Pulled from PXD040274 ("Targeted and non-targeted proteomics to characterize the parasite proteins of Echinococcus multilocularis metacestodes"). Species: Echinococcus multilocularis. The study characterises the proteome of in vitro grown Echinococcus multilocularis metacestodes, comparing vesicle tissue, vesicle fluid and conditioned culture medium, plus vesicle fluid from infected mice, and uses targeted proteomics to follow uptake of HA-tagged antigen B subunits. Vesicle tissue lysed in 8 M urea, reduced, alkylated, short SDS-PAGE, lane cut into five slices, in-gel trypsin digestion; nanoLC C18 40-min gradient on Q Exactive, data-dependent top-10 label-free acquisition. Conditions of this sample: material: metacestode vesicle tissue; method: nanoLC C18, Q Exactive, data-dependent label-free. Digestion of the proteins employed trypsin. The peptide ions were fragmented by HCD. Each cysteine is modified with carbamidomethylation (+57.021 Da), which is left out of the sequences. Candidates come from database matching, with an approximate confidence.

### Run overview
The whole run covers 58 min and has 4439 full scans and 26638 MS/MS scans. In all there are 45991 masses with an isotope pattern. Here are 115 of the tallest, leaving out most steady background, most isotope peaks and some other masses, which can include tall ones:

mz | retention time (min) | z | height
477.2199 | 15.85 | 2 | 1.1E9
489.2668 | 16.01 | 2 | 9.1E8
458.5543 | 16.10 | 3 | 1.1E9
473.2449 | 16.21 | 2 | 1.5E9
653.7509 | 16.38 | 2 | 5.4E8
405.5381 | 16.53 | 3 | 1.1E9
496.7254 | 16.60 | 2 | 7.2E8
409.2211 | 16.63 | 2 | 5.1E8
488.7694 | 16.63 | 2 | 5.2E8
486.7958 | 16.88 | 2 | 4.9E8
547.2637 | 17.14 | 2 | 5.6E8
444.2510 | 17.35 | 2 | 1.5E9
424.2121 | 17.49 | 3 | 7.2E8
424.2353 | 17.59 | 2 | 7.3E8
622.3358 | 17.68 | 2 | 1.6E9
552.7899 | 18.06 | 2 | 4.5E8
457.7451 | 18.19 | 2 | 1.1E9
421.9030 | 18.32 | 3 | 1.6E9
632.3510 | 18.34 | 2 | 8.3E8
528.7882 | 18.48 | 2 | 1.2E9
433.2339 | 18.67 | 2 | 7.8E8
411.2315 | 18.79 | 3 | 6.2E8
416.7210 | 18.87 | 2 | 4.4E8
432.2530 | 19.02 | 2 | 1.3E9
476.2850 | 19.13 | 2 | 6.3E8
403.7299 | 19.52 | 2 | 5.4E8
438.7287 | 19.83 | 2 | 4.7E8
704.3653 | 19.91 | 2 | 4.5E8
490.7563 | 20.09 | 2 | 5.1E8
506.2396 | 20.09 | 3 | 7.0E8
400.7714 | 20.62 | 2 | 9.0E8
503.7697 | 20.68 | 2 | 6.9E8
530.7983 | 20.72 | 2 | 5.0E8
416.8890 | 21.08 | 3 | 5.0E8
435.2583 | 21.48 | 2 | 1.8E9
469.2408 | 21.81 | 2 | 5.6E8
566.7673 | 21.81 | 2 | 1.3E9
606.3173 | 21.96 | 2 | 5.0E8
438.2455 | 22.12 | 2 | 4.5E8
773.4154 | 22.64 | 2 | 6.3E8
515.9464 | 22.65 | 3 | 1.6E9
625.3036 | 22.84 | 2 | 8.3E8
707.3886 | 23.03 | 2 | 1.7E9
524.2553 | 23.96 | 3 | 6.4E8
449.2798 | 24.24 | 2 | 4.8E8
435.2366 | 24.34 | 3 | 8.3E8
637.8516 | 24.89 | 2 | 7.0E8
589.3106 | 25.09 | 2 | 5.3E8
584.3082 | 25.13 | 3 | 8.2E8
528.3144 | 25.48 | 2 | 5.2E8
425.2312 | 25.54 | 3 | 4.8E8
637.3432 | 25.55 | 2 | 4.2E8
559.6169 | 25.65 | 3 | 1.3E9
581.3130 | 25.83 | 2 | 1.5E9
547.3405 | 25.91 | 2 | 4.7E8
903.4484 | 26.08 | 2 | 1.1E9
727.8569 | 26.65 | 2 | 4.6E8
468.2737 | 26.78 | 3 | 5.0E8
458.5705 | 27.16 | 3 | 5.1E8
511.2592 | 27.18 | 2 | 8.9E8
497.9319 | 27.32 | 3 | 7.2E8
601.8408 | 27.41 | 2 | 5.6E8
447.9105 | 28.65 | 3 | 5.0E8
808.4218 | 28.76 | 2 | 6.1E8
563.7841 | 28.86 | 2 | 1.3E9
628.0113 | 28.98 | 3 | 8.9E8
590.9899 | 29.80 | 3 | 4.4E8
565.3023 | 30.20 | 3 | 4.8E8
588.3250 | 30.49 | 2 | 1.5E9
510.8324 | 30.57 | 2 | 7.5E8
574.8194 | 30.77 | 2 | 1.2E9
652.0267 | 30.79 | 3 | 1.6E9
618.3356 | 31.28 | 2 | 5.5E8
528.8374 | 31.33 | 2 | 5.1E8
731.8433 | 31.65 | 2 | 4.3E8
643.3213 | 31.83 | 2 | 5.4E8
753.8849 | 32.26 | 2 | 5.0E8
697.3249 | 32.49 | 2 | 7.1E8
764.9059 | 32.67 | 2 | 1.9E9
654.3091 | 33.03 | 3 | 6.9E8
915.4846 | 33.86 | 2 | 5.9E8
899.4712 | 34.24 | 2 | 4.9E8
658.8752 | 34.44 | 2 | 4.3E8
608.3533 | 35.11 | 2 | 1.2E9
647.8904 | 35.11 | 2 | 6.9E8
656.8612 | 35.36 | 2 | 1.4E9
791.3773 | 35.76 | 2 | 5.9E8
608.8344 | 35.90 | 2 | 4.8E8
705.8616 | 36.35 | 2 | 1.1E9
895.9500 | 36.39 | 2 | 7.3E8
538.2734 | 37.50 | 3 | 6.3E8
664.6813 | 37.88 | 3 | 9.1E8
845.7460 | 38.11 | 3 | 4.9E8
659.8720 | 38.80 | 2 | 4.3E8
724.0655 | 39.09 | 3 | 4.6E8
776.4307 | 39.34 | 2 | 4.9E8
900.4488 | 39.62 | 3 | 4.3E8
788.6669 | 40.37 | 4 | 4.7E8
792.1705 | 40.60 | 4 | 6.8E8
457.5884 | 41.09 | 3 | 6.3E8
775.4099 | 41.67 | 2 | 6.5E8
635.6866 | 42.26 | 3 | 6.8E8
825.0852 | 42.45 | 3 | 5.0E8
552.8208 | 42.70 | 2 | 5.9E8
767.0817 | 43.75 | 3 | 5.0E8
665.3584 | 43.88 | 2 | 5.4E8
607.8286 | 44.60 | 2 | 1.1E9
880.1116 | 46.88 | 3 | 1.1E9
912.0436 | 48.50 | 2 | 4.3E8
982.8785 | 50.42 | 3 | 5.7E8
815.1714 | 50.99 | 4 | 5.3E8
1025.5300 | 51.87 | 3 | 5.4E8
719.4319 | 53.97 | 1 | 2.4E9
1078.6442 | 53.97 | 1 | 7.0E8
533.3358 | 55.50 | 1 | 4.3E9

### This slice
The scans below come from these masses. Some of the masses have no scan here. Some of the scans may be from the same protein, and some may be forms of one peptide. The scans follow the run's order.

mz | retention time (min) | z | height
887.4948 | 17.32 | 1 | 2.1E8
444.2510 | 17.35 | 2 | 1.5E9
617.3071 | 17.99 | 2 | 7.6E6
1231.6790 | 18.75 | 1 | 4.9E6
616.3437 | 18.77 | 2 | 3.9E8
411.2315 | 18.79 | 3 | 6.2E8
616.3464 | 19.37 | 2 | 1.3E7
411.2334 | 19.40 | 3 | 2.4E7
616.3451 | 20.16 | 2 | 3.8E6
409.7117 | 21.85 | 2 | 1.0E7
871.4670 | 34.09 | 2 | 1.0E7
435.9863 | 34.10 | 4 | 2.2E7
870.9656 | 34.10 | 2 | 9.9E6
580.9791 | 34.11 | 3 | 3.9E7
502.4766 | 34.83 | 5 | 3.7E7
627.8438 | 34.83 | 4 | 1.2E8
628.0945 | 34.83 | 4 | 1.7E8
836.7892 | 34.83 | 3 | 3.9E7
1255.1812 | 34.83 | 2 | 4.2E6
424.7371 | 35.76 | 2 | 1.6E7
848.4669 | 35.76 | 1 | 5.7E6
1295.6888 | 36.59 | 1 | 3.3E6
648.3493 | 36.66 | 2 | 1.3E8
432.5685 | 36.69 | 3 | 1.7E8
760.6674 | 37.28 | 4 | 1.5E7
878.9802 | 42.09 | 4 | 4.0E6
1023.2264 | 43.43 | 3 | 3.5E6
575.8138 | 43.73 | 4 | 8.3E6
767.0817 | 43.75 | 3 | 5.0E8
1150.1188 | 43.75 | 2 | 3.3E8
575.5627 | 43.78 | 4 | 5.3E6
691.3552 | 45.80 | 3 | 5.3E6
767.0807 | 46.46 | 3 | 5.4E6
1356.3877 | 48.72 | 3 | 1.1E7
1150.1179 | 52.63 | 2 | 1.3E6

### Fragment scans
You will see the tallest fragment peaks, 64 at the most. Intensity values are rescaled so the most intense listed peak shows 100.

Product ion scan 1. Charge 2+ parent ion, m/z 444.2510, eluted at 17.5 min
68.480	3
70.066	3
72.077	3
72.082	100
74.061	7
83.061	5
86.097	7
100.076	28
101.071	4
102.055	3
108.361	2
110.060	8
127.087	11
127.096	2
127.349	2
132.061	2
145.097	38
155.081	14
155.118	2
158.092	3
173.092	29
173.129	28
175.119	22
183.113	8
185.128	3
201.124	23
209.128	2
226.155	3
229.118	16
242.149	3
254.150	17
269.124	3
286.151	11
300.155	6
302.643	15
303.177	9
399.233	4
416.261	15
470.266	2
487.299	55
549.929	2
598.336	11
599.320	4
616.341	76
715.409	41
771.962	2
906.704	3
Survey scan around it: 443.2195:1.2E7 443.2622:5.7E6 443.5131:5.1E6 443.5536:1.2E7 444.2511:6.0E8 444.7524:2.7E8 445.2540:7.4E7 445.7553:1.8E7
Assigned peaks: y1+ at 175.119 | y2+ at 303.177 | y3+ at 416.261 | y4+ at 487.299 | y5+ at 616.341 | y6+ at 715.409 | b2+ at 173.092 | y1-NH3+ at 158.092 | y2-NH3+ at 286.151 | y3-NH3+ at 399.233 | y5-H2O+ at 598.336 | y5-NH3+ at 599.320 | b2-H2O+ at 155.081 | b3-H2O+ at 254.150 | a2+ at 145.097 | int(TV-CO) at 173.129 | int(TV-H2O) at 183.113 | int(AL) at 185.128 | int(TV) at 201.124 | int(VE) at 229.118 | int(LQ) at 242.149 | int(VEA) at 300.155 | imm V at 72.082 | imm T at 74.061 | imm L/I at 86.097 | imm Q at 101.071 | imm E at 102.055
Interpretation: ATVEALQR
Conf.: 99%
Protein: Fructose-bisphosphate aldolase (FBPA, Q9GP32)

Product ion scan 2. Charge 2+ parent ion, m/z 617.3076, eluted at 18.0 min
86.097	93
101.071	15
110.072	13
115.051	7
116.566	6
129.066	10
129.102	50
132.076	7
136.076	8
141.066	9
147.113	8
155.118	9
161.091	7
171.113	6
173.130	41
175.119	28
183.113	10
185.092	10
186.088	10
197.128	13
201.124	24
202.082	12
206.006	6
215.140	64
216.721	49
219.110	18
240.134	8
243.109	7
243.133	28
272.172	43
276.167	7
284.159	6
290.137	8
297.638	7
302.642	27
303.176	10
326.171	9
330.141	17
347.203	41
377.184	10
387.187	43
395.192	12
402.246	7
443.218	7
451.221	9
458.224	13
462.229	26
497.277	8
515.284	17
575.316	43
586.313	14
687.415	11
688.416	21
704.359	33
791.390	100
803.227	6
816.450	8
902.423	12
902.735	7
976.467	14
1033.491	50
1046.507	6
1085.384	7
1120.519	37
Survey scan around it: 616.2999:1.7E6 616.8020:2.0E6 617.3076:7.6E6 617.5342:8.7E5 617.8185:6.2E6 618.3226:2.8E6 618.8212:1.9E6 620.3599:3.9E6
Assigned peaks: y1+ at 175.119 | y2+ at 276.167 | y3+ at 347.203 | y4+ at 462.229 | y5+ at 575.316 | y6+ at 704.359 | y7+ at 791.390 | y9+ at 976.467 | y10+ at 1033.491 | y11+ at 1120.519 | b2+ at 201.124 | y8-NH3+ at 902.423 | y8-H2O++ at 451.221 | b2-H2O+ at 183.113 | b3-H2O+ at 240.134 | a2+ at 173.130 | int(GG) at 115.051 | int(GQ) at 186.088 | int(SGG) at 202.082 | int(EL-CO) at 215.140 | int(GGQ) at 243.109 | int(EL) at 243.133 | int(SGGQ) at 330.141 | int(QSEL) at 458.224 | imm L/I at 86.097 | imm Q at 101.071
Interpretation: LSGGQSELDATR
Conf.: 99%
Protein: Fructose-bisphosphate aldolase (FBPA, Q9GP32)

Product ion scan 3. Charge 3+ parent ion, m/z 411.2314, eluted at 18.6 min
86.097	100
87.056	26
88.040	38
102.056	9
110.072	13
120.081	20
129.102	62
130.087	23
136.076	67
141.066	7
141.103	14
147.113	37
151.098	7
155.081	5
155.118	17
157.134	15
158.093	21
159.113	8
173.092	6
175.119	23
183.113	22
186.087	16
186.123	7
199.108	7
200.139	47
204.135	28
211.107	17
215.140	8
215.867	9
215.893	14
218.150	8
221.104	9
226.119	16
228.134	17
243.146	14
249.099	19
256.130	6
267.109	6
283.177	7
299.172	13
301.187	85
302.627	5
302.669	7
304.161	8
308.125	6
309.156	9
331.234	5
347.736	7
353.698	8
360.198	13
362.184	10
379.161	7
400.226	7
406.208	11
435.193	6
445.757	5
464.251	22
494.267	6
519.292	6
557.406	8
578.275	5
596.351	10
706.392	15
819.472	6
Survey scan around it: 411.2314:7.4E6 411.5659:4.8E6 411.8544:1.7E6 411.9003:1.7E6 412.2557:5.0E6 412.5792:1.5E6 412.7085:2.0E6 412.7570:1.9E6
Assigned peaks: y1+ at 147.113 | y2+ at 204.135 | y3+ at 301.187 | y3++ at 151.098 | y4+ at 464.251 | y6+ at 706.392 | y6++ at 353.698 | y7+ at 819.472 | y8++ at 445.757 | b2+ at 228.134 | y1-H2O+ at 129.102 | y1-NH3+ at 130.087 | y2-H2O+ at 186.123 | y3-H2O+ at 283.177 | y9-NH3++ at 494.267 | b2-NH3+ at 211.107 | a1+ at 87.056 | a2+ at 200.139 | int(PG) at 155.081 | int(NA-CO) at 158.093 | int(NA) at 186.087 | int(NK) at 243.146 | int(LNA) at 299.172 | int(NKY) at 406.208 | int(INKY) at 519.292 | imm L/I at 86.097 | imm Y at 136.076
Interpretation: NLNAINKYPGK
Conf.: 99%
Protein: Fructose-bisphosphate aldolase (FBPA, Q9GP32)

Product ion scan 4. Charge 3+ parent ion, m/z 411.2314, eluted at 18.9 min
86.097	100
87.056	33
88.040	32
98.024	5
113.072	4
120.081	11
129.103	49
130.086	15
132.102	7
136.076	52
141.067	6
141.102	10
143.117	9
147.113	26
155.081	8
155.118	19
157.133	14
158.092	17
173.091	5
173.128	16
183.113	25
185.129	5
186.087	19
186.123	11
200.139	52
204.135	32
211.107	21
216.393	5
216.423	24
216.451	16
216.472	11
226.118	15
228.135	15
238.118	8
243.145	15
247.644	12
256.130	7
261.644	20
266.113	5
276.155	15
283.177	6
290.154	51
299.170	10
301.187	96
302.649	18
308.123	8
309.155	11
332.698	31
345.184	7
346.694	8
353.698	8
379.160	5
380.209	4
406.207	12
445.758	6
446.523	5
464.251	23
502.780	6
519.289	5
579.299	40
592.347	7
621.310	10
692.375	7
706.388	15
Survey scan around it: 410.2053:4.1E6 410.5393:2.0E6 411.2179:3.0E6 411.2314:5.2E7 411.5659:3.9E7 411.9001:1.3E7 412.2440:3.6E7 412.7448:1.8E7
Same precursor as scan 3 and at about the same time. Shared peaks include scan 3's b2+, y1+, y2+, y3+, y4+, y6+, y6++ and y8++.
Assigned peaks: y1+ at 147.113 | y2+ at 204.135 | y3+ at 301.187 | y4+ at 464.251 | y5+ at 592.347 | y6+ at 706.388 | y6++ at 353.698 | y8++ at 445.758 | y9++ at 502.780 | b2+ at 228.135 | y1-H2O+ at 129.103 | y1-NH3+ at 130.086 | y2-H2O+ at 186.123 | y3-H2O+ at 283.177 | y6-NH3++ at 345.184 | b2-NH3+ at 211.107 | a1+ at 87.056 | a2+ at 200.139 | int(PG) at 155.081 | int(AI-CO) at 157.133 | int(NA-CO) at 158.092 | int(AI) at 185.129 | int(NA) at 186.087 | int(NK) at 243.145 | int(LNA) at 299.170 | int(NKY) at 406.207 | int(INKY) at 519.289 | imm L/I at 86.097 | imm Y at 136.076
Interpretation: NLNAINKYPGK
Conf.: 99%
Protein: Fructose-bisphosphate aldolase (FBPA, Q9GP32)

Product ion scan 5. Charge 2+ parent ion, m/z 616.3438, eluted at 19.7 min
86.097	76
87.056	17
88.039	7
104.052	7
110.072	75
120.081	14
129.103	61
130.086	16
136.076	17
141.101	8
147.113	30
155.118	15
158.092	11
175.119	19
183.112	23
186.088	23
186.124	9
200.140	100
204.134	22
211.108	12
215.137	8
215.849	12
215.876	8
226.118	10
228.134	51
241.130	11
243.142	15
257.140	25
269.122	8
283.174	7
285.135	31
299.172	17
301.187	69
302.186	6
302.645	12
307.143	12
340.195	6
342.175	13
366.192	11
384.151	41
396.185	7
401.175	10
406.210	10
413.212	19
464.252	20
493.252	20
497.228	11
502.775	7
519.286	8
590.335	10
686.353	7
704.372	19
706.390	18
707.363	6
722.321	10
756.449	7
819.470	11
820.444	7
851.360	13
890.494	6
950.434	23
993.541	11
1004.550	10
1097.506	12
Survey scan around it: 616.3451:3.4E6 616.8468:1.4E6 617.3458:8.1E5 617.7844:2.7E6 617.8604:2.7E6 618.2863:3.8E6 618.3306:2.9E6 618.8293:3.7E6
Same neutral mass as scan 3, at another charge. The peaks in common include that scan's b2+, y1+, y2+, y3+, y4+, y6+ and y7+.
Assigned peaks: y1+ at 147.113 | y2+ at 204.134 | y3+ at 301.187 | y4+ at 464.252 | y6+ at 706.390 | y7+ at 819.470 | y8+ at 890.494 | y9+ at 1004.550 | y9++ at 502.775 | b2+ at 228.134 | b3+ at 342.175 | b4+ at 413.212 | y1-H2O+ at 129.103 | y1-NH3+ at 130.086 | y2-H2O+ at 186.124 | y3-H2O+ at 283.174 | b2-NH3+ at 211.108 | b4-NH3+ at 396.185 | a1+ at 87.056 | a2+ at 200.140 | int(NA-CO) at 158.092 | int(NA) at 186.088 | int(LNA) at 299.172 | int(NKY) at 406.210 | imm L/I at 86.097 | imm Y at 136.076
Interpretation: NLNAINKYPGK
Conf.: 99%
Protein: Fructose-bisphosphate aldolase (FBPA, Q9GP32)

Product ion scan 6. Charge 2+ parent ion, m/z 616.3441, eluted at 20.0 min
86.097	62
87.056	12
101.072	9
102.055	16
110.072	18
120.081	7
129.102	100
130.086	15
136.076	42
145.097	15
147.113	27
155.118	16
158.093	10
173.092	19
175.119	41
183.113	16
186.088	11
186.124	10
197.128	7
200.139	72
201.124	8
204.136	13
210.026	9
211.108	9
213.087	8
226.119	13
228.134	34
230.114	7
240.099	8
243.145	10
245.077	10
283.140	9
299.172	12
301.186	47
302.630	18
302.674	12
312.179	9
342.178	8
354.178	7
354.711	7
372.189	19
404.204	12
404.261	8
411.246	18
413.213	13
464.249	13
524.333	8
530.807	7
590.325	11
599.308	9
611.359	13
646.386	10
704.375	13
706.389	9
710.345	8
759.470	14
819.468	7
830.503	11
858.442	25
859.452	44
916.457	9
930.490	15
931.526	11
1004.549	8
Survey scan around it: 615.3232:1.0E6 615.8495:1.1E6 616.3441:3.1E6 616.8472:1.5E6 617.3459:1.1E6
The same precursor as scan 5 and at about the same time. The peaks in common include scan 5's b4+, y1+, y2+, y3+, y4+, y6+, y7+ and y9+.
Assigned peaks: y1+ at 147.113 | y2+ at 204.136 | y3+ at 301.186 | y4+ at 464.249 | y6+ at 706.389 | y7+ at 819.468 | y9+ at 1004.549 | b2+ at 228.134 | b3+ at 342.178 | b4+ at 413.213 | y1-H2O+ at 129.102 | y1-NH3+ at 130.086 | y2-H2O+ at 186.124 | b2-NH3+ at 211.108 | a1+ at 87.056 | a2+ at 200.139 | int(LNA) at 299.172 | imm L/I at 86.097 | imm Y at 136.076
Interpretation: NLNAINKYPGK
Conf.: 99%
Protein: Fructose-bisphosphate aldolase (FBPA, Q9GP32)

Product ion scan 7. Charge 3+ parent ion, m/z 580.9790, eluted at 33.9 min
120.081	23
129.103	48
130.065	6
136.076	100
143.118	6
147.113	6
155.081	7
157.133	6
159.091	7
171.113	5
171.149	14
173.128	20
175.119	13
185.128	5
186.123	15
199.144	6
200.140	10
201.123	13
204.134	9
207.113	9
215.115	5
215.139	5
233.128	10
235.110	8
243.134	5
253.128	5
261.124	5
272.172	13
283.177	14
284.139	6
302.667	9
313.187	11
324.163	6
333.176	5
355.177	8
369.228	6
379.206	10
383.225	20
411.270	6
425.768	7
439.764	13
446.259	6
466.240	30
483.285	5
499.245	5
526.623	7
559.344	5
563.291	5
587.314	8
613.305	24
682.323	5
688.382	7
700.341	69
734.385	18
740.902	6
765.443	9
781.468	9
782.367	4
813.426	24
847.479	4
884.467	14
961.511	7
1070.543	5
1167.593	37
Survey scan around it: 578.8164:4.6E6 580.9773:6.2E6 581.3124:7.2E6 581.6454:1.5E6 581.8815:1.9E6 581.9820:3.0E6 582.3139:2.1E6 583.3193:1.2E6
Assigned peaks: y1+ at 175.119 | y3+ at 379.206 | y4+ at 466.240 | y5+ at 613.305 | y6+ at 700.341 | y7+ at 813.426 | y8+ at 884.467 | y9+ at 1070.543 | y10+ at 1167.593 | y13++ at 740.902 | y14+++ at 526.623 | b2+ at 261.124 | y2-NH3+ at 215.115 | y6-H2O+ at 682.323 | a2+ at 233.128 | int(PG) at 155.081 | int(AL-CO) at 157.133 | int(LS-CO) at 173.128 | int(AL) at 185.128 | int(GK) at 186.123 | int(LS) at 201.123 | int(SF-CO) at 207.113 | int(SF) at 235.110 | int(PGK) at 283.177 | int(PW) at 284.139 | int(PWA) at 355.177 | int(PGKK) at 411.270 | imm F at 120.081 | imm Y at 136.076 | imm W at 159.091
Interpretation: YPGKKPWALSFSFGR
Conf.: 99%
Protein: Fructose-bisphosphate aldolase (FBPA, Q9GP32)

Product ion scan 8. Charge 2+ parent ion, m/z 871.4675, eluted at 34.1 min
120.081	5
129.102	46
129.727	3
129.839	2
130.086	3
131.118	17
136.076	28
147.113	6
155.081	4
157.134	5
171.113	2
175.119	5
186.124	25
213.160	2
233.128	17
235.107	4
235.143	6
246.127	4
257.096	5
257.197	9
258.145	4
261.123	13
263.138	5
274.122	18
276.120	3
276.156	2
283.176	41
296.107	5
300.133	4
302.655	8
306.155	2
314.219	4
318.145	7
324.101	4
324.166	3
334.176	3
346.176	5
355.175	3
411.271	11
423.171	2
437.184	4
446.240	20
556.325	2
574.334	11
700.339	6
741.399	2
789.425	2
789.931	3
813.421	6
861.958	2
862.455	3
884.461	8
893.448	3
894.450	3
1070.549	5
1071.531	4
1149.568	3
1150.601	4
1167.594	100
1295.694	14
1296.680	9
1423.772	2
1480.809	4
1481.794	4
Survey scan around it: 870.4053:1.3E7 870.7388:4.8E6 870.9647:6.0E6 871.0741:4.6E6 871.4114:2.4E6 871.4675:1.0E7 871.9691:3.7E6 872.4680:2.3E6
Assigned peaks: y1+ at 175.119 | y6+ at 700.339 | y7+ at 813.421 | y8+ at 884.461 | y9+ at 1070.549 | y10+ at 1167.594 | y11+ at 1295.694 | y12+ at 1423.772 | y13+ at 1480.809 | y14++ at 789.425 | b2+ at 261.123 | b3+ at 318.145 | b4+ at 446.240 | b5+ at 574.334 | b3-H2O+ at 300.133 | b5-H2O+ at 556.325 | a2+ at 233.128 | prec-H2O++ at 861.958 | prec-NH3++ at 862.455 | int(PG) at 155.081 | int(GK) at 186.124 | int(SF) at 235.107 | int(KK) at 257.197 | int(PGK) at 283.176 | int(GKK) at 314.219 | int(PWA) at 355.175 | int(PGKK) at 411.271 | imm F at 120.081 | imm Y at 136.076 | y14++ M+1 at 789.931
Interpretation: YPGKKPWALSFSFGR as its M+1 isotope
Conf.: 99%
Protein: Fructose-bisphosphate aldolase (FBPA, Q9GP32)

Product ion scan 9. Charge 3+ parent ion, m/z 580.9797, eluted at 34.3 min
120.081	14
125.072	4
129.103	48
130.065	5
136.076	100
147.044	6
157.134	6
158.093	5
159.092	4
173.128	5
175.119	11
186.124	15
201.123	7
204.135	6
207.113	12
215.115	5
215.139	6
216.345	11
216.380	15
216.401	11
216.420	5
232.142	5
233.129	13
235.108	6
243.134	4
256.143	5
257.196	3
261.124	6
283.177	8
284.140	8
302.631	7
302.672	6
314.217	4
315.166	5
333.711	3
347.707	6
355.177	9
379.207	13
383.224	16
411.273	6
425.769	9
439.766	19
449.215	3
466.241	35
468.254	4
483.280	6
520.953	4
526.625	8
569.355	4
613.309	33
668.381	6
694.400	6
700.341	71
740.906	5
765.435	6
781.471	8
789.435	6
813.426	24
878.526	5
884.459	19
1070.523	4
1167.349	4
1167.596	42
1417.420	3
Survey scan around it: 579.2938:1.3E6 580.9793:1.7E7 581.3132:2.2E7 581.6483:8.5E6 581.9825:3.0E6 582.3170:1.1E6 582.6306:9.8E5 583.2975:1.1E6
Same precursor as scan 7 and at about the same time. Recurring here: scan 7's y4+, y5+, y6+, y7+, y8+, y10+, y13++ and y14+++.
Assigned peaks: y1+ at 175.119 | y2+ at 232.142 | y3+ at 379.207 | y4+ at 466.241 | y5+ at 613.309 | y6+ at 700.341 | y7+ at 813.426 | y8+ at 884.459 | y10+ at 1167.596 | y13++ at 740.906 | y14++ at 789.435 | y14+++ at 526.625 | b2+ at 261.124 | y1-NH3+ at 158.093 | y2-NH3+ at 215.115 | y4-NH3+ at 449.215 | a2+ at 233.129 | int(LS-CO) at 173.128 | int(GK) at 186.124 | int(LS) at 201.123 | int(SF-CO) at 207.113 | int(SF) at 235.108 | int(PW-CO) at 256.143 | int(KK) at 257.196 | int(PGK) at 283.177 | int(PW) at 284.140 | int(GKK) at 314.217 | int(PWA) at 355.177 | int(PGKK) at 411.273 | int(PGKKPW) at 694.400 | imm F at 120.081 | imm Y at 136.076 | imm W at 159.092
Interpretation: YPGKKPWALSFSFGR
Conf.: 99%
Protein: Fructose-bisphosphate aldolase (FBPA, Q9GP32)

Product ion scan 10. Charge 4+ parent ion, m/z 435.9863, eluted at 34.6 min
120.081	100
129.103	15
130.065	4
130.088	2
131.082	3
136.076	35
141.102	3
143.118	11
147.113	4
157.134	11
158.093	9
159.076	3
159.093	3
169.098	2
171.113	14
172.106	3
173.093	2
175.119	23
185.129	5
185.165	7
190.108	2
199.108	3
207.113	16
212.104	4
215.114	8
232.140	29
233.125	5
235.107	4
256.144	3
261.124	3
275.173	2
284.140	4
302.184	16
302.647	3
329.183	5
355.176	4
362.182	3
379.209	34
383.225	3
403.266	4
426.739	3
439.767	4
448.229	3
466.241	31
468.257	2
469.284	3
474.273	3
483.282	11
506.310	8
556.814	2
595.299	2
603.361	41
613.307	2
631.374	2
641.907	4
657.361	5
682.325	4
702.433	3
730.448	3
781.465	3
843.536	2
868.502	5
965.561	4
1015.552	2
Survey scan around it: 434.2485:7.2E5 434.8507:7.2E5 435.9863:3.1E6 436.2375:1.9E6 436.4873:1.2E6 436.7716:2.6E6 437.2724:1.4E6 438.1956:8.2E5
The same neutral mass as scan 7, at another charge. The peaks in common include that scan's b2+, y1+, y3+, y4+ and y5+.
Assigned peaks: y1+ at 175.119 | y2+ at 232.140 | y3+ at 379.209 | y3++ at 190.108 | y4+ at 466.241 | y5+ at 613.307 | b2+ at 261.124 | y1-NH3+ at 158.093 | y2-NH3+ at 215.114 | y3-NH3+ at 362.182 | y4-H2O+ at 448.229 | y5-H2O+ at 595.299 | y6-H2O+ at 682.325 | a2+ at 233.125 | int(AL-CO) at 157.134 | int(AL) at 185.129 | int(SF-CO) at 207.113 | int(SF) at 235.107 | int(PW-CO) at 256.144 | int(PW) at 284.140 | int(PWA) at 355.176 | int(PWAL) at 468.257 | imm F at 120.081 | imm Y at 136.076 | imm W at 159.093
Interpretation: YPGKKPWALSFSFGR
Conf.: 90%
Protein: Fructose-bisphosphate aldolase (FBPA, Q9GP32)

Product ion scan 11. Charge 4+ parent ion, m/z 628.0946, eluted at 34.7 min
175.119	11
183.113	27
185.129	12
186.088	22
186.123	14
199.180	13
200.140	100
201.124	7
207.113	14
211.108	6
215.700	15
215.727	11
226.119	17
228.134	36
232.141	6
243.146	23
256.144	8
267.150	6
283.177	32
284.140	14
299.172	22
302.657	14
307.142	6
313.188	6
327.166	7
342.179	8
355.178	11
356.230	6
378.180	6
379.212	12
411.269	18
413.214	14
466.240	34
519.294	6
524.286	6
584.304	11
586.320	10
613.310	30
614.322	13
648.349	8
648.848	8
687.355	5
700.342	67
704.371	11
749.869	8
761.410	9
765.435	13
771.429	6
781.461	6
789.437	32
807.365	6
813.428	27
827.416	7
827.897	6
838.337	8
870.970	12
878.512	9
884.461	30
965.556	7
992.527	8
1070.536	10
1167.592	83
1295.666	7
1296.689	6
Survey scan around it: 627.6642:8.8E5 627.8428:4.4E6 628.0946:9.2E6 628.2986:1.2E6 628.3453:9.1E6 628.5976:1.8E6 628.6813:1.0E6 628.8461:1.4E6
Assigned peaks: y1+ at 175.119 | y2+ at 232.141 | y3+ at 379.212 | y4+ at 466.240 | y5+ at 613.310 | y6+ at 700.342 | y7+ at 813.428 | y8+ at 884.461 | y9+ at 1070.536 | y10+ at 1167.592 | y10++ at 584.304 | y11++ at 648.349 | y14++ at 789.437 | y15++ at 870.970 | b2+ at 228.134 | b3+ at 342.179 | b4+ at 413.214 | b2-NH3+ at 211.108 | a2+ at 200.140 | int(LS-H2O) at 183.113 | int(AI) at 185.129 | int(NA) at 186.088 | int(GK) at 186.123 | int(LS) at 201.124 | int(NK) at 243.146 | int(PW-CO) at 256.144 | int(PGK) at 283.177 | int(PW) at 284.140 | int(LNA) at 299.172 | int(PWA) at 355.178 | int(INK) at 356.230 | int(PGKK) at 411.269 | int(INKY) at 519.294 | y11++ M+1 at 648.848
Interpretation: NLNAINKYPGKKPWALSFSFGR as its M+1 isotope
Conf.: 95%
Protein: Fructose-bisphosphate aldolase (FBPA, Q9GP32)

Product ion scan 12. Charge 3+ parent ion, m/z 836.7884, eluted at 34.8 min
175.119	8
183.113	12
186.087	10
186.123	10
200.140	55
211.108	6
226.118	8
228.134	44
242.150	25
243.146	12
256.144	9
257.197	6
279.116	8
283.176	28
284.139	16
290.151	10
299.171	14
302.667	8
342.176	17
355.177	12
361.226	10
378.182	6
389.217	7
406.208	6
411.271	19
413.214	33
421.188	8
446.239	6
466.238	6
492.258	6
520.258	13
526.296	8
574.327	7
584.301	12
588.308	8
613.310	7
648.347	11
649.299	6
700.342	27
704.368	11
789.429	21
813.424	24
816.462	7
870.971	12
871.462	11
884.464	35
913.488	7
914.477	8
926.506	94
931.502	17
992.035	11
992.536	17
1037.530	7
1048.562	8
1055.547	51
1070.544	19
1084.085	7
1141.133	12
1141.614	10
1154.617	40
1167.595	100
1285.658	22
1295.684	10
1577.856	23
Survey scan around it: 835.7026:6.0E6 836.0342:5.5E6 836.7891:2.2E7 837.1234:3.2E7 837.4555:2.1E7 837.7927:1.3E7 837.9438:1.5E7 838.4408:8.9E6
Against scan 9, the neutral mass is about 767.43 Da heavier. Shared peaks include scan 9's y1+, y4+, y5+, y6+, y7+, y8+, y10+ and y14++.
Assigned peaks: y1+ at 175.119 | y4+ at 466.238 | y5+ at 613.310 | y6+ at 700.342 | y7+ at 813.424 | y8+ at 884.464 | y9+ at 1070.544 | y10+ at 1167.595 | y10++ at 584.301 | y11+ at 1295.684 | y11++ at 648.347 | y14+ at 1577.856 | y14++ at 789.429 | y15++ at 870.971 | y17++ at 992.035 | y18++ at 1048.562 | y19++ at 1084.085 | y20++ at 1141.133 | b2+ at 228.134 | b3+ at 342.176 | b4+ at 413.214 | b5+ at 526.296 | b8+ at 931.502 | y16-NH3++ at 926.506 | b2-NH3+ at 211.108 | b8-H2O+ at 913.488 | b8-NH3+ at 914.477 | a2+ at 200.140 | int(NA) at 186.087 | int(GK) at 186.123 | int(NK) at 243.146 | int(PW-CO) at 256.144 | int(KK) at 257.197 | int(PGK) at 283.176 | int(PW) at 284.139 | int(LNA) at 299.171 | int(PWA) at 355.177 | int(KYP) at 389.217 | int(NKY) at 406.208 | int(PGKK) at 411.271 | int(KYPG) at 446.239 | y17++ M+1 at 992.536
Interpretation: NLNAINKYPGKKPWALSFSFGR
Conf.: 99%
Protein: Fructose-bisphosphate aldolase (FBPA, Q9GP32)

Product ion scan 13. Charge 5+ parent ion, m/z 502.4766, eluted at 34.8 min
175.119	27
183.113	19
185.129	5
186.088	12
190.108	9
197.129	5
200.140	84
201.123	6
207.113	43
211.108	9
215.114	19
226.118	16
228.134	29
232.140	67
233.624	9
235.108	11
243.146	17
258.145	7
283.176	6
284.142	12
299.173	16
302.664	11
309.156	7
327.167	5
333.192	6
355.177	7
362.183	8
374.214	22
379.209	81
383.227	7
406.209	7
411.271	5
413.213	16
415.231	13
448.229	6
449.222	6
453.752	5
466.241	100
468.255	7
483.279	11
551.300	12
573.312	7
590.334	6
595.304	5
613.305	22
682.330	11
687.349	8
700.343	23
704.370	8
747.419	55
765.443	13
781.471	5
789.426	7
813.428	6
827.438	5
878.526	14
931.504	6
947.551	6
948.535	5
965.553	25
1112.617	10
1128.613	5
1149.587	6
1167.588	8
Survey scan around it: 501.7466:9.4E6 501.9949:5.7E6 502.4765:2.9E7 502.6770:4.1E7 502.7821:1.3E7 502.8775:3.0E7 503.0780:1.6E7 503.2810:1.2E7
The same neutral mass as scan 12, in a different charge state and at about the same time. Shared peaks include that scan's b8+, y1+, y4+, y5+, y6+, y7+, y10+ and y14++.
Assigned peaks: y1+ at 175.119 | y2+ at 232.140 | y3+ at 379.209 | y3++ at 190.108 | y4+ at 466.241 | y4++ at 233.624 | y5+ at 613.305 | y6+ at 700.343 | y7+ at 813.428 | y10+ at 1167.588 | y14++ at 789.426 | b2+ at 228.134 | b4+ at 413.213 | b8+ at 931.504 | b17++ at 948.535 | y2-NH3+ at 215.114 | y3-NH3+ at 362.183 | y4-H2O+ at 448.229 | y5-H2O+ at 595.304 | y6-H2O+ at 682.330 | y10-H2O+ at 1149.587 | b2-NH3+ at 211.108 | a2+ at 200.140 | int(LS-H2O) at 183.113 | int(AI) at 185.129 | int(NA) at 186.088 | int(LS) at 201.123 | int(SF-CO) at 207.113 | int(SF) at 235.108 | int(NK) at 243.146 | int(PGK) at 283.176 | int(LNA) at 299.173 | int(PWA) at 355.177 | int(NKY) at 406.209 | int(PGKK) at 411.271
Interpretation: NLNAINKYPGKKPWALSFSFGR
Conf.: 99%
Protein: Fructose-bisphosphate aldolase (FBPA, Q9GP32)

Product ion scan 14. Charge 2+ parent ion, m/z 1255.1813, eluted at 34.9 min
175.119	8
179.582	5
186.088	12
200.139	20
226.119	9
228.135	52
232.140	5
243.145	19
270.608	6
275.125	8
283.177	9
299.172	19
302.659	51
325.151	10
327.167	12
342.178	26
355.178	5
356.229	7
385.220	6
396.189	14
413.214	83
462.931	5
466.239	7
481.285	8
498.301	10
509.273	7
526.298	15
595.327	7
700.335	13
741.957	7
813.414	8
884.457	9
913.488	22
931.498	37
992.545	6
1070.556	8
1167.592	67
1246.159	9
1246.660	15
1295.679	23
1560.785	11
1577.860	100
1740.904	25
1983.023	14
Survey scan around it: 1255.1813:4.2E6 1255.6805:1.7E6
Assigned peaks: y1+ at 175.119 | y2+ at 232.140 | y4+ at 466.239 | y6+ at 700.335 | y7+ at 813.414 | y8+ at 884.457 | y9+ at 1070.556 | y10+ at 1167.592 | y11+ at 1295.679 | y14+ at 1577.860 | y15+ at 1740.904 | y17+ at 1983.023 | b2+ at 228.135 | b3+ at 342.178 | b4+ at 413.214 | b5+ at 526.298 | b8+ at 931.498 | b3-NH3+ at 325.151 | b4-NH3+ at 396.189 | b5-NH3+ at 509.273 | b8-H2O+ at 913.488 | a2+ at 200.139 | a4+ at 385.220 | a5+ at 498.301 | prec-NH3++ at 1246.159 | int(NA) at 186.088 | int(NK) at 243.145 | int(PGK) at 283.177 | int(LNA) at 299.172 | int(PWA) at 355.178 | int(INK) at 356.229 | prec-NH3++ M+1 at 1246.660
Interpretation: NLNAINKYPGKKPWALSFSFGR as its M+1 isotope
Conf.: 99%
Protein: Fructose-bisphosphate aldolase (FBPA, Q9GP32)

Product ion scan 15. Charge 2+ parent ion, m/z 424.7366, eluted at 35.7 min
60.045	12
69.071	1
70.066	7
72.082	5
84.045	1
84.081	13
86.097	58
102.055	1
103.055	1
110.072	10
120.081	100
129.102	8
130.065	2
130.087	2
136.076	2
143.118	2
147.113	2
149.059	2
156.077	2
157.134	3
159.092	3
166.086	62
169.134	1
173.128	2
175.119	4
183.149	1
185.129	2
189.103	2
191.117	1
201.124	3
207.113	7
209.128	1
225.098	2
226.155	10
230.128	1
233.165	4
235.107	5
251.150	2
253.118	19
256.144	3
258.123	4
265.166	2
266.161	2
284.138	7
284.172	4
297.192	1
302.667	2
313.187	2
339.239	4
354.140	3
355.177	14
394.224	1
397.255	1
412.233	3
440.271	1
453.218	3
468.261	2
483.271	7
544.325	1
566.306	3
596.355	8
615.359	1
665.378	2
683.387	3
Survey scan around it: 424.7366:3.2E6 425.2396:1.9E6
Assigned peaks: y1+ at 166.086 | y2+ at 253.118 | b2+ at 226.155 | b3+ at 412.233 | b4+ at 483.271 | b5+ at 596.355 | b6+ at 683.387 | y2-H2O+ at 235.107 | b2-NH3+ at 209.128 | b3-H2O+ at 394.224 | b6-H2O+ at 665.378 | int(AL-CO) at 157.134 | int(LS-CO) at 173.128 | int(AL) at 185.129 | int(LS) at 201.124 | int(WA-CO) at 230.128 | int(PW-CO) at 256.144 | int(WA) at 258.123 | int(PW) at 284.138 | int(PWA) at 355.177 | int(PWAL) at 468.261 | imm S at 60.045 | imm P at 70.066 | imm K-NH3 at 84.081 | imm L/I at 86.097 | imm F at 120.081 | imm W at 159.092
Interpretation: KPWALSF
Conf.: 95%
Protein: Fructose-bisphosphate aldolase (FBPA, Q9GP32)

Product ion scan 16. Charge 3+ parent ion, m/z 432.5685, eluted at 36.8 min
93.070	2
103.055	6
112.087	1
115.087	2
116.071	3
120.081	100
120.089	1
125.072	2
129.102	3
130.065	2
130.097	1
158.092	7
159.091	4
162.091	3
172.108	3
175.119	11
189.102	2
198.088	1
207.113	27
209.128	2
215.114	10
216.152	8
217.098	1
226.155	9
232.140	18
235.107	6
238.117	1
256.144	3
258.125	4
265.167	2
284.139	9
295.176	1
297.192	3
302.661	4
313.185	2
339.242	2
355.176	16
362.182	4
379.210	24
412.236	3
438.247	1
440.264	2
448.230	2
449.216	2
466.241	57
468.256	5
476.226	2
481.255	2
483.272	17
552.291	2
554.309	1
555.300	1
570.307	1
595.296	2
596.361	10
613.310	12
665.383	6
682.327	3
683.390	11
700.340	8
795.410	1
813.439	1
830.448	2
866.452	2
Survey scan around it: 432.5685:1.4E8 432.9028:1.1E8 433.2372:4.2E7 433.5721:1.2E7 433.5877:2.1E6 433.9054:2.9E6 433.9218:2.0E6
Against scan 7, the neutral mass is about 445.23 Da lighter. Shared peaks include scan 7's y1+, y3+, y4+, y5+ and y6+.
Assigned peaks: y1+ at 175.119 | y2+ at 232.140 | y3+ at 379.210 | y4+ at 466.241 | y5+ at 613.310 | y6+ at 700.340 | b2+ at 226.155 | b3+ at 412.236 | b4+ at 483.272 | b5+ at 596.361 | b6+ at 683.390 | b7+ at 830.448 | y1-NH3+ at 158.092 | y2-NH3+ at 215.114 | y3-NH3+ at 362.182 | y4-H2O+ at 448.230 | y4-NH3+ at 449.216 | y5-H2O+ at 595.296 | y6-H2O+ at 682.327 | y7-H2O+ at 795.410 | y8-H2O+ at 866.452 | b2-NH3+ at 209.128 | b6-H2O+ at 665.383 | b10-H2O++ at 552.291 | int(SF-CO) at 207.113 | int(SF-H2O) at 217.098 | int(SF) at 235.107 | int(PW-CO) at 256.144 | int(WA) at 258.125 | int(PW) at 284.139 | int(PWA) at 355.176 | imm R-NH3 at 112.087 | imm F at 120.081 | imm W at 159.091
Interpretation: KPWALSFSFGR
Conf.: 99%
Protein: Fructose-bisphosphate aldolase (FBPA, Q9GP32)

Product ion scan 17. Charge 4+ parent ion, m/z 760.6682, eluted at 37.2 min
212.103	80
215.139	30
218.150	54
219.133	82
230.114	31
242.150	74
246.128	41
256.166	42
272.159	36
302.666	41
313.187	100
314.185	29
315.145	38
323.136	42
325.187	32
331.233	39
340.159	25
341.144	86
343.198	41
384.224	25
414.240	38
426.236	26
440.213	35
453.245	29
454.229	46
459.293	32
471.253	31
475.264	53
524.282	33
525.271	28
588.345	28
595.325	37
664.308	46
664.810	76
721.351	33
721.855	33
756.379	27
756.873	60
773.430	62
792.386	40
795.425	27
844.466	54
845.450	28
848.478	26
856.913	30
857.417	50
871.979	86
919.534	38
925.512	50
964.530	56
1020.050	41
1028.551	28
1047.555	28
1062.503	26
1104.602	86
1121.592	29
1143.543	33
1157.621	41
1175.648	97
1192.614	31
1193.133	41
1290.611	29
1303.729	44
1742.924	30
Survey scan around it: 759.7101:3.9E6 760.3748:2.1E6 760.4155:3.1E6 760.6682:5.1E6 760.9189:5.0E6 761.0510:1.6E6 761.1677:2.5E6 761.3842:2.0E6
Assigned peaks: y2+ at 218.150 | y3+ at 331.233 | y4+ at 459.293 | y7+ at 848.478 | y8+ at 919.534 | y10+ at 1104.602 | y11+ at 1175.648 | y12+ at 1303.729 | y16+ at 1742.924 | y16++ at 871.979 | y18++ at 964.530 | y19++ at 1028.551 | y20++ at 1121.592 | y22+++ at 795.425 | b3+ at 313.187 | b4+ at 384.224 | b5+ at 471.253 | y11-H2O+ at 1157.621 | y19-NH3++ at 1020.050 | b5-H2O+ at 453.245 | b5-NH3+ at 454.229 | b6-H2O+ at 524.282 | b6-NH3+ at 525.271 | int(ASA-H2O) at 212.103 | int(ASA) at 230.114 | int(AIA) at 256.166 | int(SAI) at 272.159 | int(PEN-H2O) at 323.136 | int(PEN) at 341.144 | int(ASAI) at 343.198 | int(PENV) at 440.213
Interpretation: ALQASAIAAWQGKPENVKAGQAEFLQLAK as its M+1 isotope
Conf.: 99%
Protein: Fructose-bisphosphate aldolase (FBPA, Q9GP32)

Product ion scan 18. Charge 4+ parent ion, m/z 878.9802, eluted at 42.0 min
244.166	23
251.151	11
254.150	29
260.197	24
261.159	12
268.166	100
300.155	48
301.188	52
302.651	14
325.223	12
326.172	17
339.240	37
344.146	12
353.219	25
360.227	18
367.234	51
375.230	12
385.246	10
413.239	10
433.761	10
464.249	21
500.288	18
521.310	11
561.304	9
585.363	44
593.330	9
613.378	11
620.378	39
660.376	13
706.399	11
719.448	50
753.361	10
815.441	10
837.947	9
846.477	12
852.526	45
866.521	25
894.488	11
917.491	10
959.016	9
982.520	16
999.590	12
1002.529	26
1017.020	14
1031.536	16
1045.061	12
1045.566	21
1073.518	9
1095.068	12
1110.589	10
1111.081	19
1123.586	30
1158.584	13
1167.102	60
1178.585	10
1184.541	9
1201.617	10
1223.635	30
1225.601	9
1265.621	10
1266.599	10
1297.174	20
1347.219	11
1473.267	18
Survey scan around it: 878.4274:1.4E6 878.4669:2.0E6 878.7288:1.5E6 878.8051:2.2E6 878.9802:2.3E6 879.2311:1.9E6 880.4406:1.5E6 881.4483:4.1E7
Assigned peaks: y3+ at 301.188 | y4+ at 464.249 | y6+ at 706.399 | y15++ at 837.947 | y16++ at 894.488 | y17++ at 959.016 | y18++ at 1002.529 | y20++ at 1095.068 | y21++ at 1123.586 | y22++ at 1167.102 | y23++ at 1223.635 | y24++ at 1297.174 | y28++ at 1473.267 | y28+++ at 982.520 | b27++ at 1347.219 | y22-NH3++ at 1158.584 | int(VPG) at 254.150 | int(PVA) at 268.166 | int(LDA) at 300.155 | int(VPGV) at 353.219 | int(VFL) at 360.227 | int(VPVA) at 367.234 | int(PGVVF) at 500.288 | int(PVAVPG) at 521.310
Interpretation: TVPVAVPGVVFLSGGQSELDATRNLNAINKYPGK as its M+1 isotope
Conf.: 90%
Protein: Fructose-bisphosphate aldolase (FBPA, Q9GP32)

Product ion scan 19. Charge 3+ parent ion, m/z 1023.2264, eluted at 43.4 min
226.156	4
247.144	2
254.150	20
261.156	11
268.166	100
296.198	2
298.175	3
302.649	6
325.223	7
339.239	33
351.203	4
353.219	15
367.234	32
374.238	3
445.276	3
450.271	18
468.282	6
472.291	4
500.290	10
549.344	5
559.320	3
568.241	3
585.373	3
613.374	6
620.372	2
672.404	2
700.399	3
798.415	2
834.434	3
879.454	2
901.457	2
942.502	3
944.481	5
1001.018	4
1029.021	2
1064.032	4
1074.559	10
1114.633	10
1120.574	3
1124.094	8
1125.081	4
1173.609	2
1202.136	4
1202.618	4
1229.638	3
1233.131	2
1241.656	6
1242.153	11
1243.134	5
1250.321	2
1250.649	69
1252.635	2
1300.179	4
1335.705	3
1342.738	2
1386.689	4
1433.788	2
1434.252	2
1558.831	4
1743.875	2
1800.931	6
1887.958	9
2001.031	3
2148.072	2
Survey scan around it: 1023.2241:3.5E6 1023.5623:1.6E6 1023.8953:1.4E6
Assigned peaks: y2+ at 261.156 | y3+ at 374.238 | y4+ at 445.276 | y5+ at 559.320 | y6+ at 672.404 | y10+ at 1114.633 | y11+ at 1229.638 | y12+ at 1342.738 | y14+ at 1558.831 | y16+ at 1743.875 | y17+ at 1800.931 | y18+ at 1887.958 | y18++ at 944.481 | y19+ at 2001.031 | y19++ at 1001.018 | y20+ at 2148.072 | y20++ at 1074.559 | y21++ at 1124.094 | y22++ at 1173.609 | y23++ at 1202.136 | y24++ at 1250.649 | y25++ at 1300.179 | y26++ at 1335.705 | y28++ at 1433.788 | b3+ at 298.175 | b5+ at 468.282 | y24-H2O++ at 1241.656 | y24-NH3++ at 1242.153 | b5-H2O+ at 450.271 | b6-H2O+ at 549.344 | int(VF) at 247.144 | int(VPG) at 254.150 | int(PVA) at 268.166 | int(VPV) at 296.198 | int(VPGV) at 353.219 | int(VPVA) at 367.234 | int(PGVVF) at 500.290 | int(PGVVFL) at 613.374
Interpretation: TVPVAVPGVVFLSGGQSELDATRNLNAINK as its M+1 isotope
Conf.: 99%
Protein: Fructose-bisphosphate aldolase (FBPA, Q9GP32)

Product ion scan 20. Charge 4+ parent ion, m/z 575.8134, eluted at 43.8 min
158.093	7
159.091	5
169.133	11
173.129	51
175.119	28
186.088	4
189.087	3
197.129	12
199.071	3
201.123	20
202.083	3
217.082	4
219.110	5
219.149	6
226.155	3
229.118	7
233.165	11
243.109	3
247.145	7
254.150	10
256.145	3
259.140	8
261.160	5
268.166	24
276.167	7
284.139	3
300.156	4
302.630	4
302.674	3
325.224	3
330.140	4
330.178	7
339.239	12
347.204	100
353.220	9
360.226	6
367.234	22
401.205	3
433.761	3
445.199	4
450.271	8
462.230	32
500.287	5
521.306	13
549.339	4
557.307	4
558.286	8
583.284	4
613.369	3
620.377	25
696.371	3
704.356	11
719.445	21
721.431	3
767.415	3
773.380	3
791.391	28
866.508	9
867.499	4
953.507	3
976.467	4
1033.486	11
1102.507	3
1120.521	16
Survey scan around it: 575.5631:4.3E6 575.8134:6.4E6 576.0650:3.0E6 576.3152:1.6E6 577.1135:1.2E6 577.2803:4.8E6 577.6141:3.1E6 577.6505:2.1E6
Assigned peaks: y1+ at 175.119 | y2+ at 276.167 | y3+ at 347.204 | y4+ at 462.230 | y6+ at 704.356 | y7+ at 791.391 | y9+ at 976.467 | y10+ at 1033.486 | y11+ at 1120.521 | b2+ at 201.123 | b8+ at 721.431 | y1-NH3+ at 158.093 | y2-NH3+ at 259.140 | y3-NH3+ at 330.178 | y5-H2O+ at 557.307 | y5-NH3+ at 558.286 | y7-H2O+ at 773.380 | y11-H2O+ at 1102.507 | b5-H2O+ at 450.271 | b6-H2O+ at 549.339 | a2+ at 173.129 | int(VP-CO) at 169.133 | int(GQ) at 186.088 | int(SE-CO) at 189.087 | int(VP) at 197.129 | int(SE-H2O) at 199.071 | int(SGG) at 202.083 | int(SE) at 217.082 | int(VF-CO) at 219.149 | int(LD) at 229.118 | int(FL-CO) at 233.165 | int(GGQ) at 243.109 | int(VF) at 247.145 | int(VPG) at 254.150 | int(FL) at 261.160 | int(PVA) at 268.166 | int(LDA) at 300.156 | int(SGGQ) at 330.140 | int(VPGV) at 353.220 | int(VFL) at 360.226 | int(VPVA) at 367.234 | int(LDAT) at 401.205 | int(PGVVF) at 500.287 | int(PVAVPG) at 521.306 | int(PGVVFL) at 613.369
Interpretation: TVPVAVPGVVFLSGGQSELDATR as its M+1 isotope
Conf.: 99%
Protein: Fructose-bisphosphate aldolase (FBPA, Q9GP32)

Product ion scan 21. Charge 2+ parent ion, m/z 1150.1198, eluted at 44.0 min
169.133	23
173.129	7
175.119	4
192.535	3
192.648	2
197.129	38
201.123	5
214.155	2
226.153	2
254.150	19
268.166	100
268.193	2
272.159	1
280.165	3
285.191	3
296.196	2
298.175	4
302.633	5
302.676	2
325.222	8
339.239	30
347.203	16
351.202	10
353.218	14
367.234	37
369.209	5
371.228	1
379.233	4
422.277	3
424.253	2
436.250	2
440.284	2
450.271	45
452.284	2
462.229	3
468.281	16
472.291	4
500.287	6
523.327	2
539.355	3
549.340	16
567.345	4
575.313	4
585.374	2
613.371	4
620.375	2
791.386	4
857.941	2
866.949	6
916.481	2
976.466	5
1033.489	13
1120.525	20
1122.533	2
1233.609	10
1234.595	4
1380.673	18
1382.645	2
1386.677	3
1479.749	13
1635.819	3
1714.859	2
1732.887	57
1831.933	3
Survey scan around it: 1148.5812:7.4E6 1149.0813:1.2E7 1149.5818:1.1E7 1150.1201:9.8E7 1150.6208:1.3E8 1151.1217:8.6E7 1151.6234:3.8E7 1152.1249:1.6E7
Relative to scan 2, this peptide measures about 1065.62 Da heavier. Shared peaks include scan 2's y1+, y3+, y4+, y5+, y7+, y9+, y10+ and y11+.
Assigned peaks: y1+ at 175.119 | y3+ at 347.203 | y4+ at 462.229 | y5+ at 575.313 | y7+ at 791.386 | y9+ at 976.466 | y10+ at 1033.489 | y11+ at 1120.525 | y12+ at 1233.609 | y13+ at 1380.673 | y14+ at 1479.749 | y16+ at 1635.819 | y17+ at 1732.887 | y17++ at 866.949 | y18+ at 1831.933 | y18++ at 916.481 | b2+ at 201.123 | b3+ at 298.175 | b5+ at 468.281 | b6+ at 567.345 | y17-H2O+ at 1714.859 | y17-H2O++ at 857.941 | b3-H2O+ at 280.165 | b4-H2O+ at 379.233 | b5-H2O+ at 450.271 | b6-H2O+ at 549.340 | a2+ at 173.129 | a5+ at 440.284 | a6+ at 539.355 | int(VP-CO) at 169.133 | int(VP) at 197.129 | int(VPG) at 254.150 | int(PVA) at 268.166 | int(VPV) at 296.196 | int(VPGV) at 353.218 | int(VPVA) at 367.234 | int(PGVVF) at 500.287 | int(PGVVFL) at 613.371
Interpretation: TVPVAVPGVVFLSGGQSELDATR
Conf.: 99%
Protein: Fructose-bisphosphate aldolase (FBPA, Q9GP32)

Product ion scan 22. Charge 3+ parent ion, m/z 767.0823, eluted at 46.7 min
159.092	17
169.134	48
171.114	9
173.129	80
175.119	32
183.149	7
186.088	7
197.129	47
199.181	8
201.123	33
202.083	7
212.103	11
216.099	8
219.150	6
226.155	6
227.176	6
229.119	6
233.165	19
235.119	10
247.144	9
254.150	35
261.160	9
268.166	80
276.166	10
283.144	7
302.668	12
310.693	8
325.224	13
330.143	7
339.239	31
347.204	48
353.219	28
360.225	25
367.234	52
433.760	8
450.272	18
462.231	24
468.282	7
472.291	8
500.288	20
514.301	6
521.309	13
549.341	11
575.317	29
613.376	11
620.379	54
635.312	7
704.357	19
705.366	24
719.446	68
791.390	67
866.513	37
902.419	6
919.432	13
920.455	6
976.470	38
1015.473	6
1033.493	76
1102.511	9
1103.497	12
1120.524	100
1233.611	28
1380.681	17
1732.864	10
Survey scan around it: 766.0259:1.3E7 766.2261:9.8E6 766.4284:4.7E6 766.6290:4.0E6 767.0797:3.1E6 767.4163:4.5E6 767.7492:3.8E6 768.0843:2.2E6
The same neutral mass as scan 21, at another charge, but 3 min later. Recurring here: that scan's y4+, y5+, y7+, y9+, y10+, y11+, y12+ and y13+.
Assigned peaks: y1+ at 175.119 | y2+ at 276.166 | y3+ at 347.204 | y4+ at 462.231 | y5+ at 575.317 | y6+ at 704.357 | y7+ at 791.390 | y9+ at 976.470 | y10+ at 1033.493 | y11+ at 1120.524 | y12+ at 1233.611 | y13+ at 1380.681 | b2+ at 201.123 | b5+ at 468.282 | y8-NH3+ at 902.419 | y10-H2O+ at 1015.473 | y11-H2O+ at 1102.511 | y11-NH3+ at 1103.497 | b5-H2O+ at 450.272 | b6-H2O+ at 549.341 | a2+ at 173.129 | int(VP-CO) at 169.134 | int(VA) at 171.114 | int(GQ) at 186.088 | int(VP) at 197.129 | int(SGG) at 202.083 | int(QS) at 216.099 | int(VF-CO) at 219.150 | int(LD) at 229.119 | int(FL-CO) at 233.165 | int(VF) at 247.144 | int(VPG) at 254.150 | int(FL) at 261.160 | int(PVA) at 268.166 | int(SGGQ) at 330.143 | int(VPGV) at 353.219 | int(VFL) at 360.225 | int(VPVA) at 367.234 | int(PGVVF) at 500.288 | int(PVAVPG) at 521.309
Interpretation: TVPVAVPGVVFLSGGQSELDATR
Conf.: 99%
Protein: Fructose-bisphosphate aldolase (FBPA, Q9GP32)

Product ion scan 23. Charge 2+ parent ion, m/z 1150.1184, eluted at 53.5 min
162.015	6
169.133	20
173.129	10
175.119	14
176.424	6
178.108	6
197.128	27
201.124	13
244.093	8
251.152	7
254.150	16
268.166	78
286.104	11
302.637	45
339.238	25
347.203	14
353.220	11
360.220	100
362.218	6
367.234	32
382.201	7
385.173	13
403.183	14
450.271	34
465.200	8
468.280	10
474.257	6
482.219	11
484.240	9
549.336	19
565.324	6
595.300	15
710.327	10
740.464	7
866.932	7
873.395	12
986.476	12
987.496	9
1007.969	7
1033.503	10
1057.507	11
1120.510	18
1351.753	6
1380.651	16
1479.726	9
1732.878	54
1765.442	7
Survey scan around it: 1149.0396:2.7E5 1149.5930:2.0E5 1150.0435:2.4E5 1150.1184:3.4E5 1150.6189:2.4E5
The same precursor as scan 21, but 10 min later. Recurring here: that scan's y1+, y3+, y10+, y11+, y13+, y14+, y17+ and y17++.
Assigned peaks: y1+ at 175.119 | y3+ at 347.203 | y10+ at 1033.503 | y11+ at 1120.510 | y13+ at 1380.651 | y14+ at 1479.726 | y17+ at 1732.878 | y17++ at 866.932 | b2+ at 201.124 | b5+ at 468.280 | b5-H2O+ at 450.271 | b6-H2O+ at 549.336 | a2+ at 173.129 | int(VPG) at 254.150 | int(PVA) at 268.166 | int(VPVA) at 367.234
Interpretation: TVPVAVPGVVFLSGGQSELDATR
Conf.: 90%
Protein: Fructose-bisphosphate aldolase (FBPA, Q9GP32)

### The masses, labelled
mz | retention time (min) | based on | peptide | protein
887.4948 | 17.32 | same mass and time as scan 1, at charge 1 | ATVEALQR | FBPA
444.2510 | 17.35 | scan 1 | ATVEALQR | FBPA
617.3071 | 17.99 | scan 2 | LSGGQSELDATR | FBPA
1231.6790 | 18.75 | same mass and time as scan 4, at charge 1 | NLNAINKYPGK | FBPA
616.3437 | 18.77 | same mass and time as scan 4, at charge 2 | NLNAINKYPGK | FBPA
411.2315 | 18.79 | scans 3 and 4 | NLNAINKYPGK | FBPA
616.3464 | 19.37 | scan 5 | NLNAINKYPGK | FBPA
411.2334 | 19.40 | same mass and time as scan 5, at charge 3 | NLNAINKYPGK | FBPA
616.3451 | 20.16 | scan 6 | NLNAINKYPGK | FBPA
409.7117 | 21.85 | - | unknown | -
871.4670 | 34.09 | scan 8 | YPGKKPWALSFSFGR as its M+1 isotope | FBPA
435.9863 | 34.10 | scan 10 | YPGKKPWALSFSFGR | FBPA
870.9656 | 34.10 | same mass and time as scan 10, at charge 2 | YPGKKPWALSFSFGR | FBPA
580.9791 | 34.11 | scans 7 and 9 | YPGKKPWALSFSFGR | FBPA
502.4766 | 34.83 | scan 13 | NLNAINKYPGKKPWALSFSFGR | FBPA
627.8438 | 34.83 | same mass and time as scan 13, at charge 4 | NLNAINKYPGKKPWALSFSFGR | FBPA
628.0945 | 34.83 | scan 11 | NLNAINKYPGKKPWALSFSFGR as its M+1 isotope | FBPA
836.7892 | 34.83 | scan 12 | NLNAINKYPGKKPWALSFSFGR | FBPA
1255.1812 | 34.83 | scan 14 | NLNAINKYPGKKPWALSFSFGR as its M+1 isotope | FBPA
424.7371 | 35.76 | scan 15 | KPWALSF | FBPA
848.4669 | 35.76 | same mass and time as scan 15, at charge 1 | KPWALSF | FBPA
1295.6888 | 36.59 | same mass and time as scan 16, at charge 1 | KPWALSFSFGR | FBPA
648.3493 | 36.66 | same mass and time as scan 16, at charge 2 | KPWALSFSFGR | FBPA
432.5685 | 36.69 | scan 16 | KPWALSFSFGR | FBPA
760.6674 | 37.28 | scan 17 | ALQASAIAAWQGKPENVKAGQAEFLQLAK as its M+1 isotope | FBPA
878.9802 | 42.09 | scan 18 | TVPVAVPGVVFLSGGQSELDATRNLNAINKYPGK as its M+1 isotope | FBPA
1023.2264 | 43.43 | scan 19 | TVPVAVPGVVFLSGGQSELDATRNLNAINK as its M+1 isotope | FBPA
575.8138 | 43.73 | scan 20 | TVPVAVPGVVFLSGGQSELDATR as its M+1 isotope | FBPA
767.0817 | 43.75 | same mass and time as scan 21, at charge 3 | TVPVAVPGVVFLSGGQSELDATR | FBPA
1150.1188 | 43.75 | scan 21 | TVPVAVPGVVFLSGGQSELDATR | FBPA
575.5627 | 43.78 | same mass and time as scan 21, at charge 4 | TVPVAVPGVVFLSGGQSELDATR | FBPA
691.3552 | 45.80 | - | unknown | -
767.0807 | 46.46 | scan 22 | TVPVAVPGVVFLSGGQSELDATR | FBPA
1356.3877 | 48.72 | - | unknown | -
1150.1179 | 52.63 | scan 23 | TVPVAVPGVVFLSGGQSELDATR | FBPA

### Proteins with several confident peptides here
- Scans 1, 2, 3, 4, 5, 6, 7, 8, 9, 10, 11, 12, 13, 14, 15, 16, 17, 18, 19, 20, 21, 22 and 23: 11 peptides of Fructose-bisphosphate aldolase (FBPA, Q9GP32). These scans cover residues 252-333 of its 363 residues.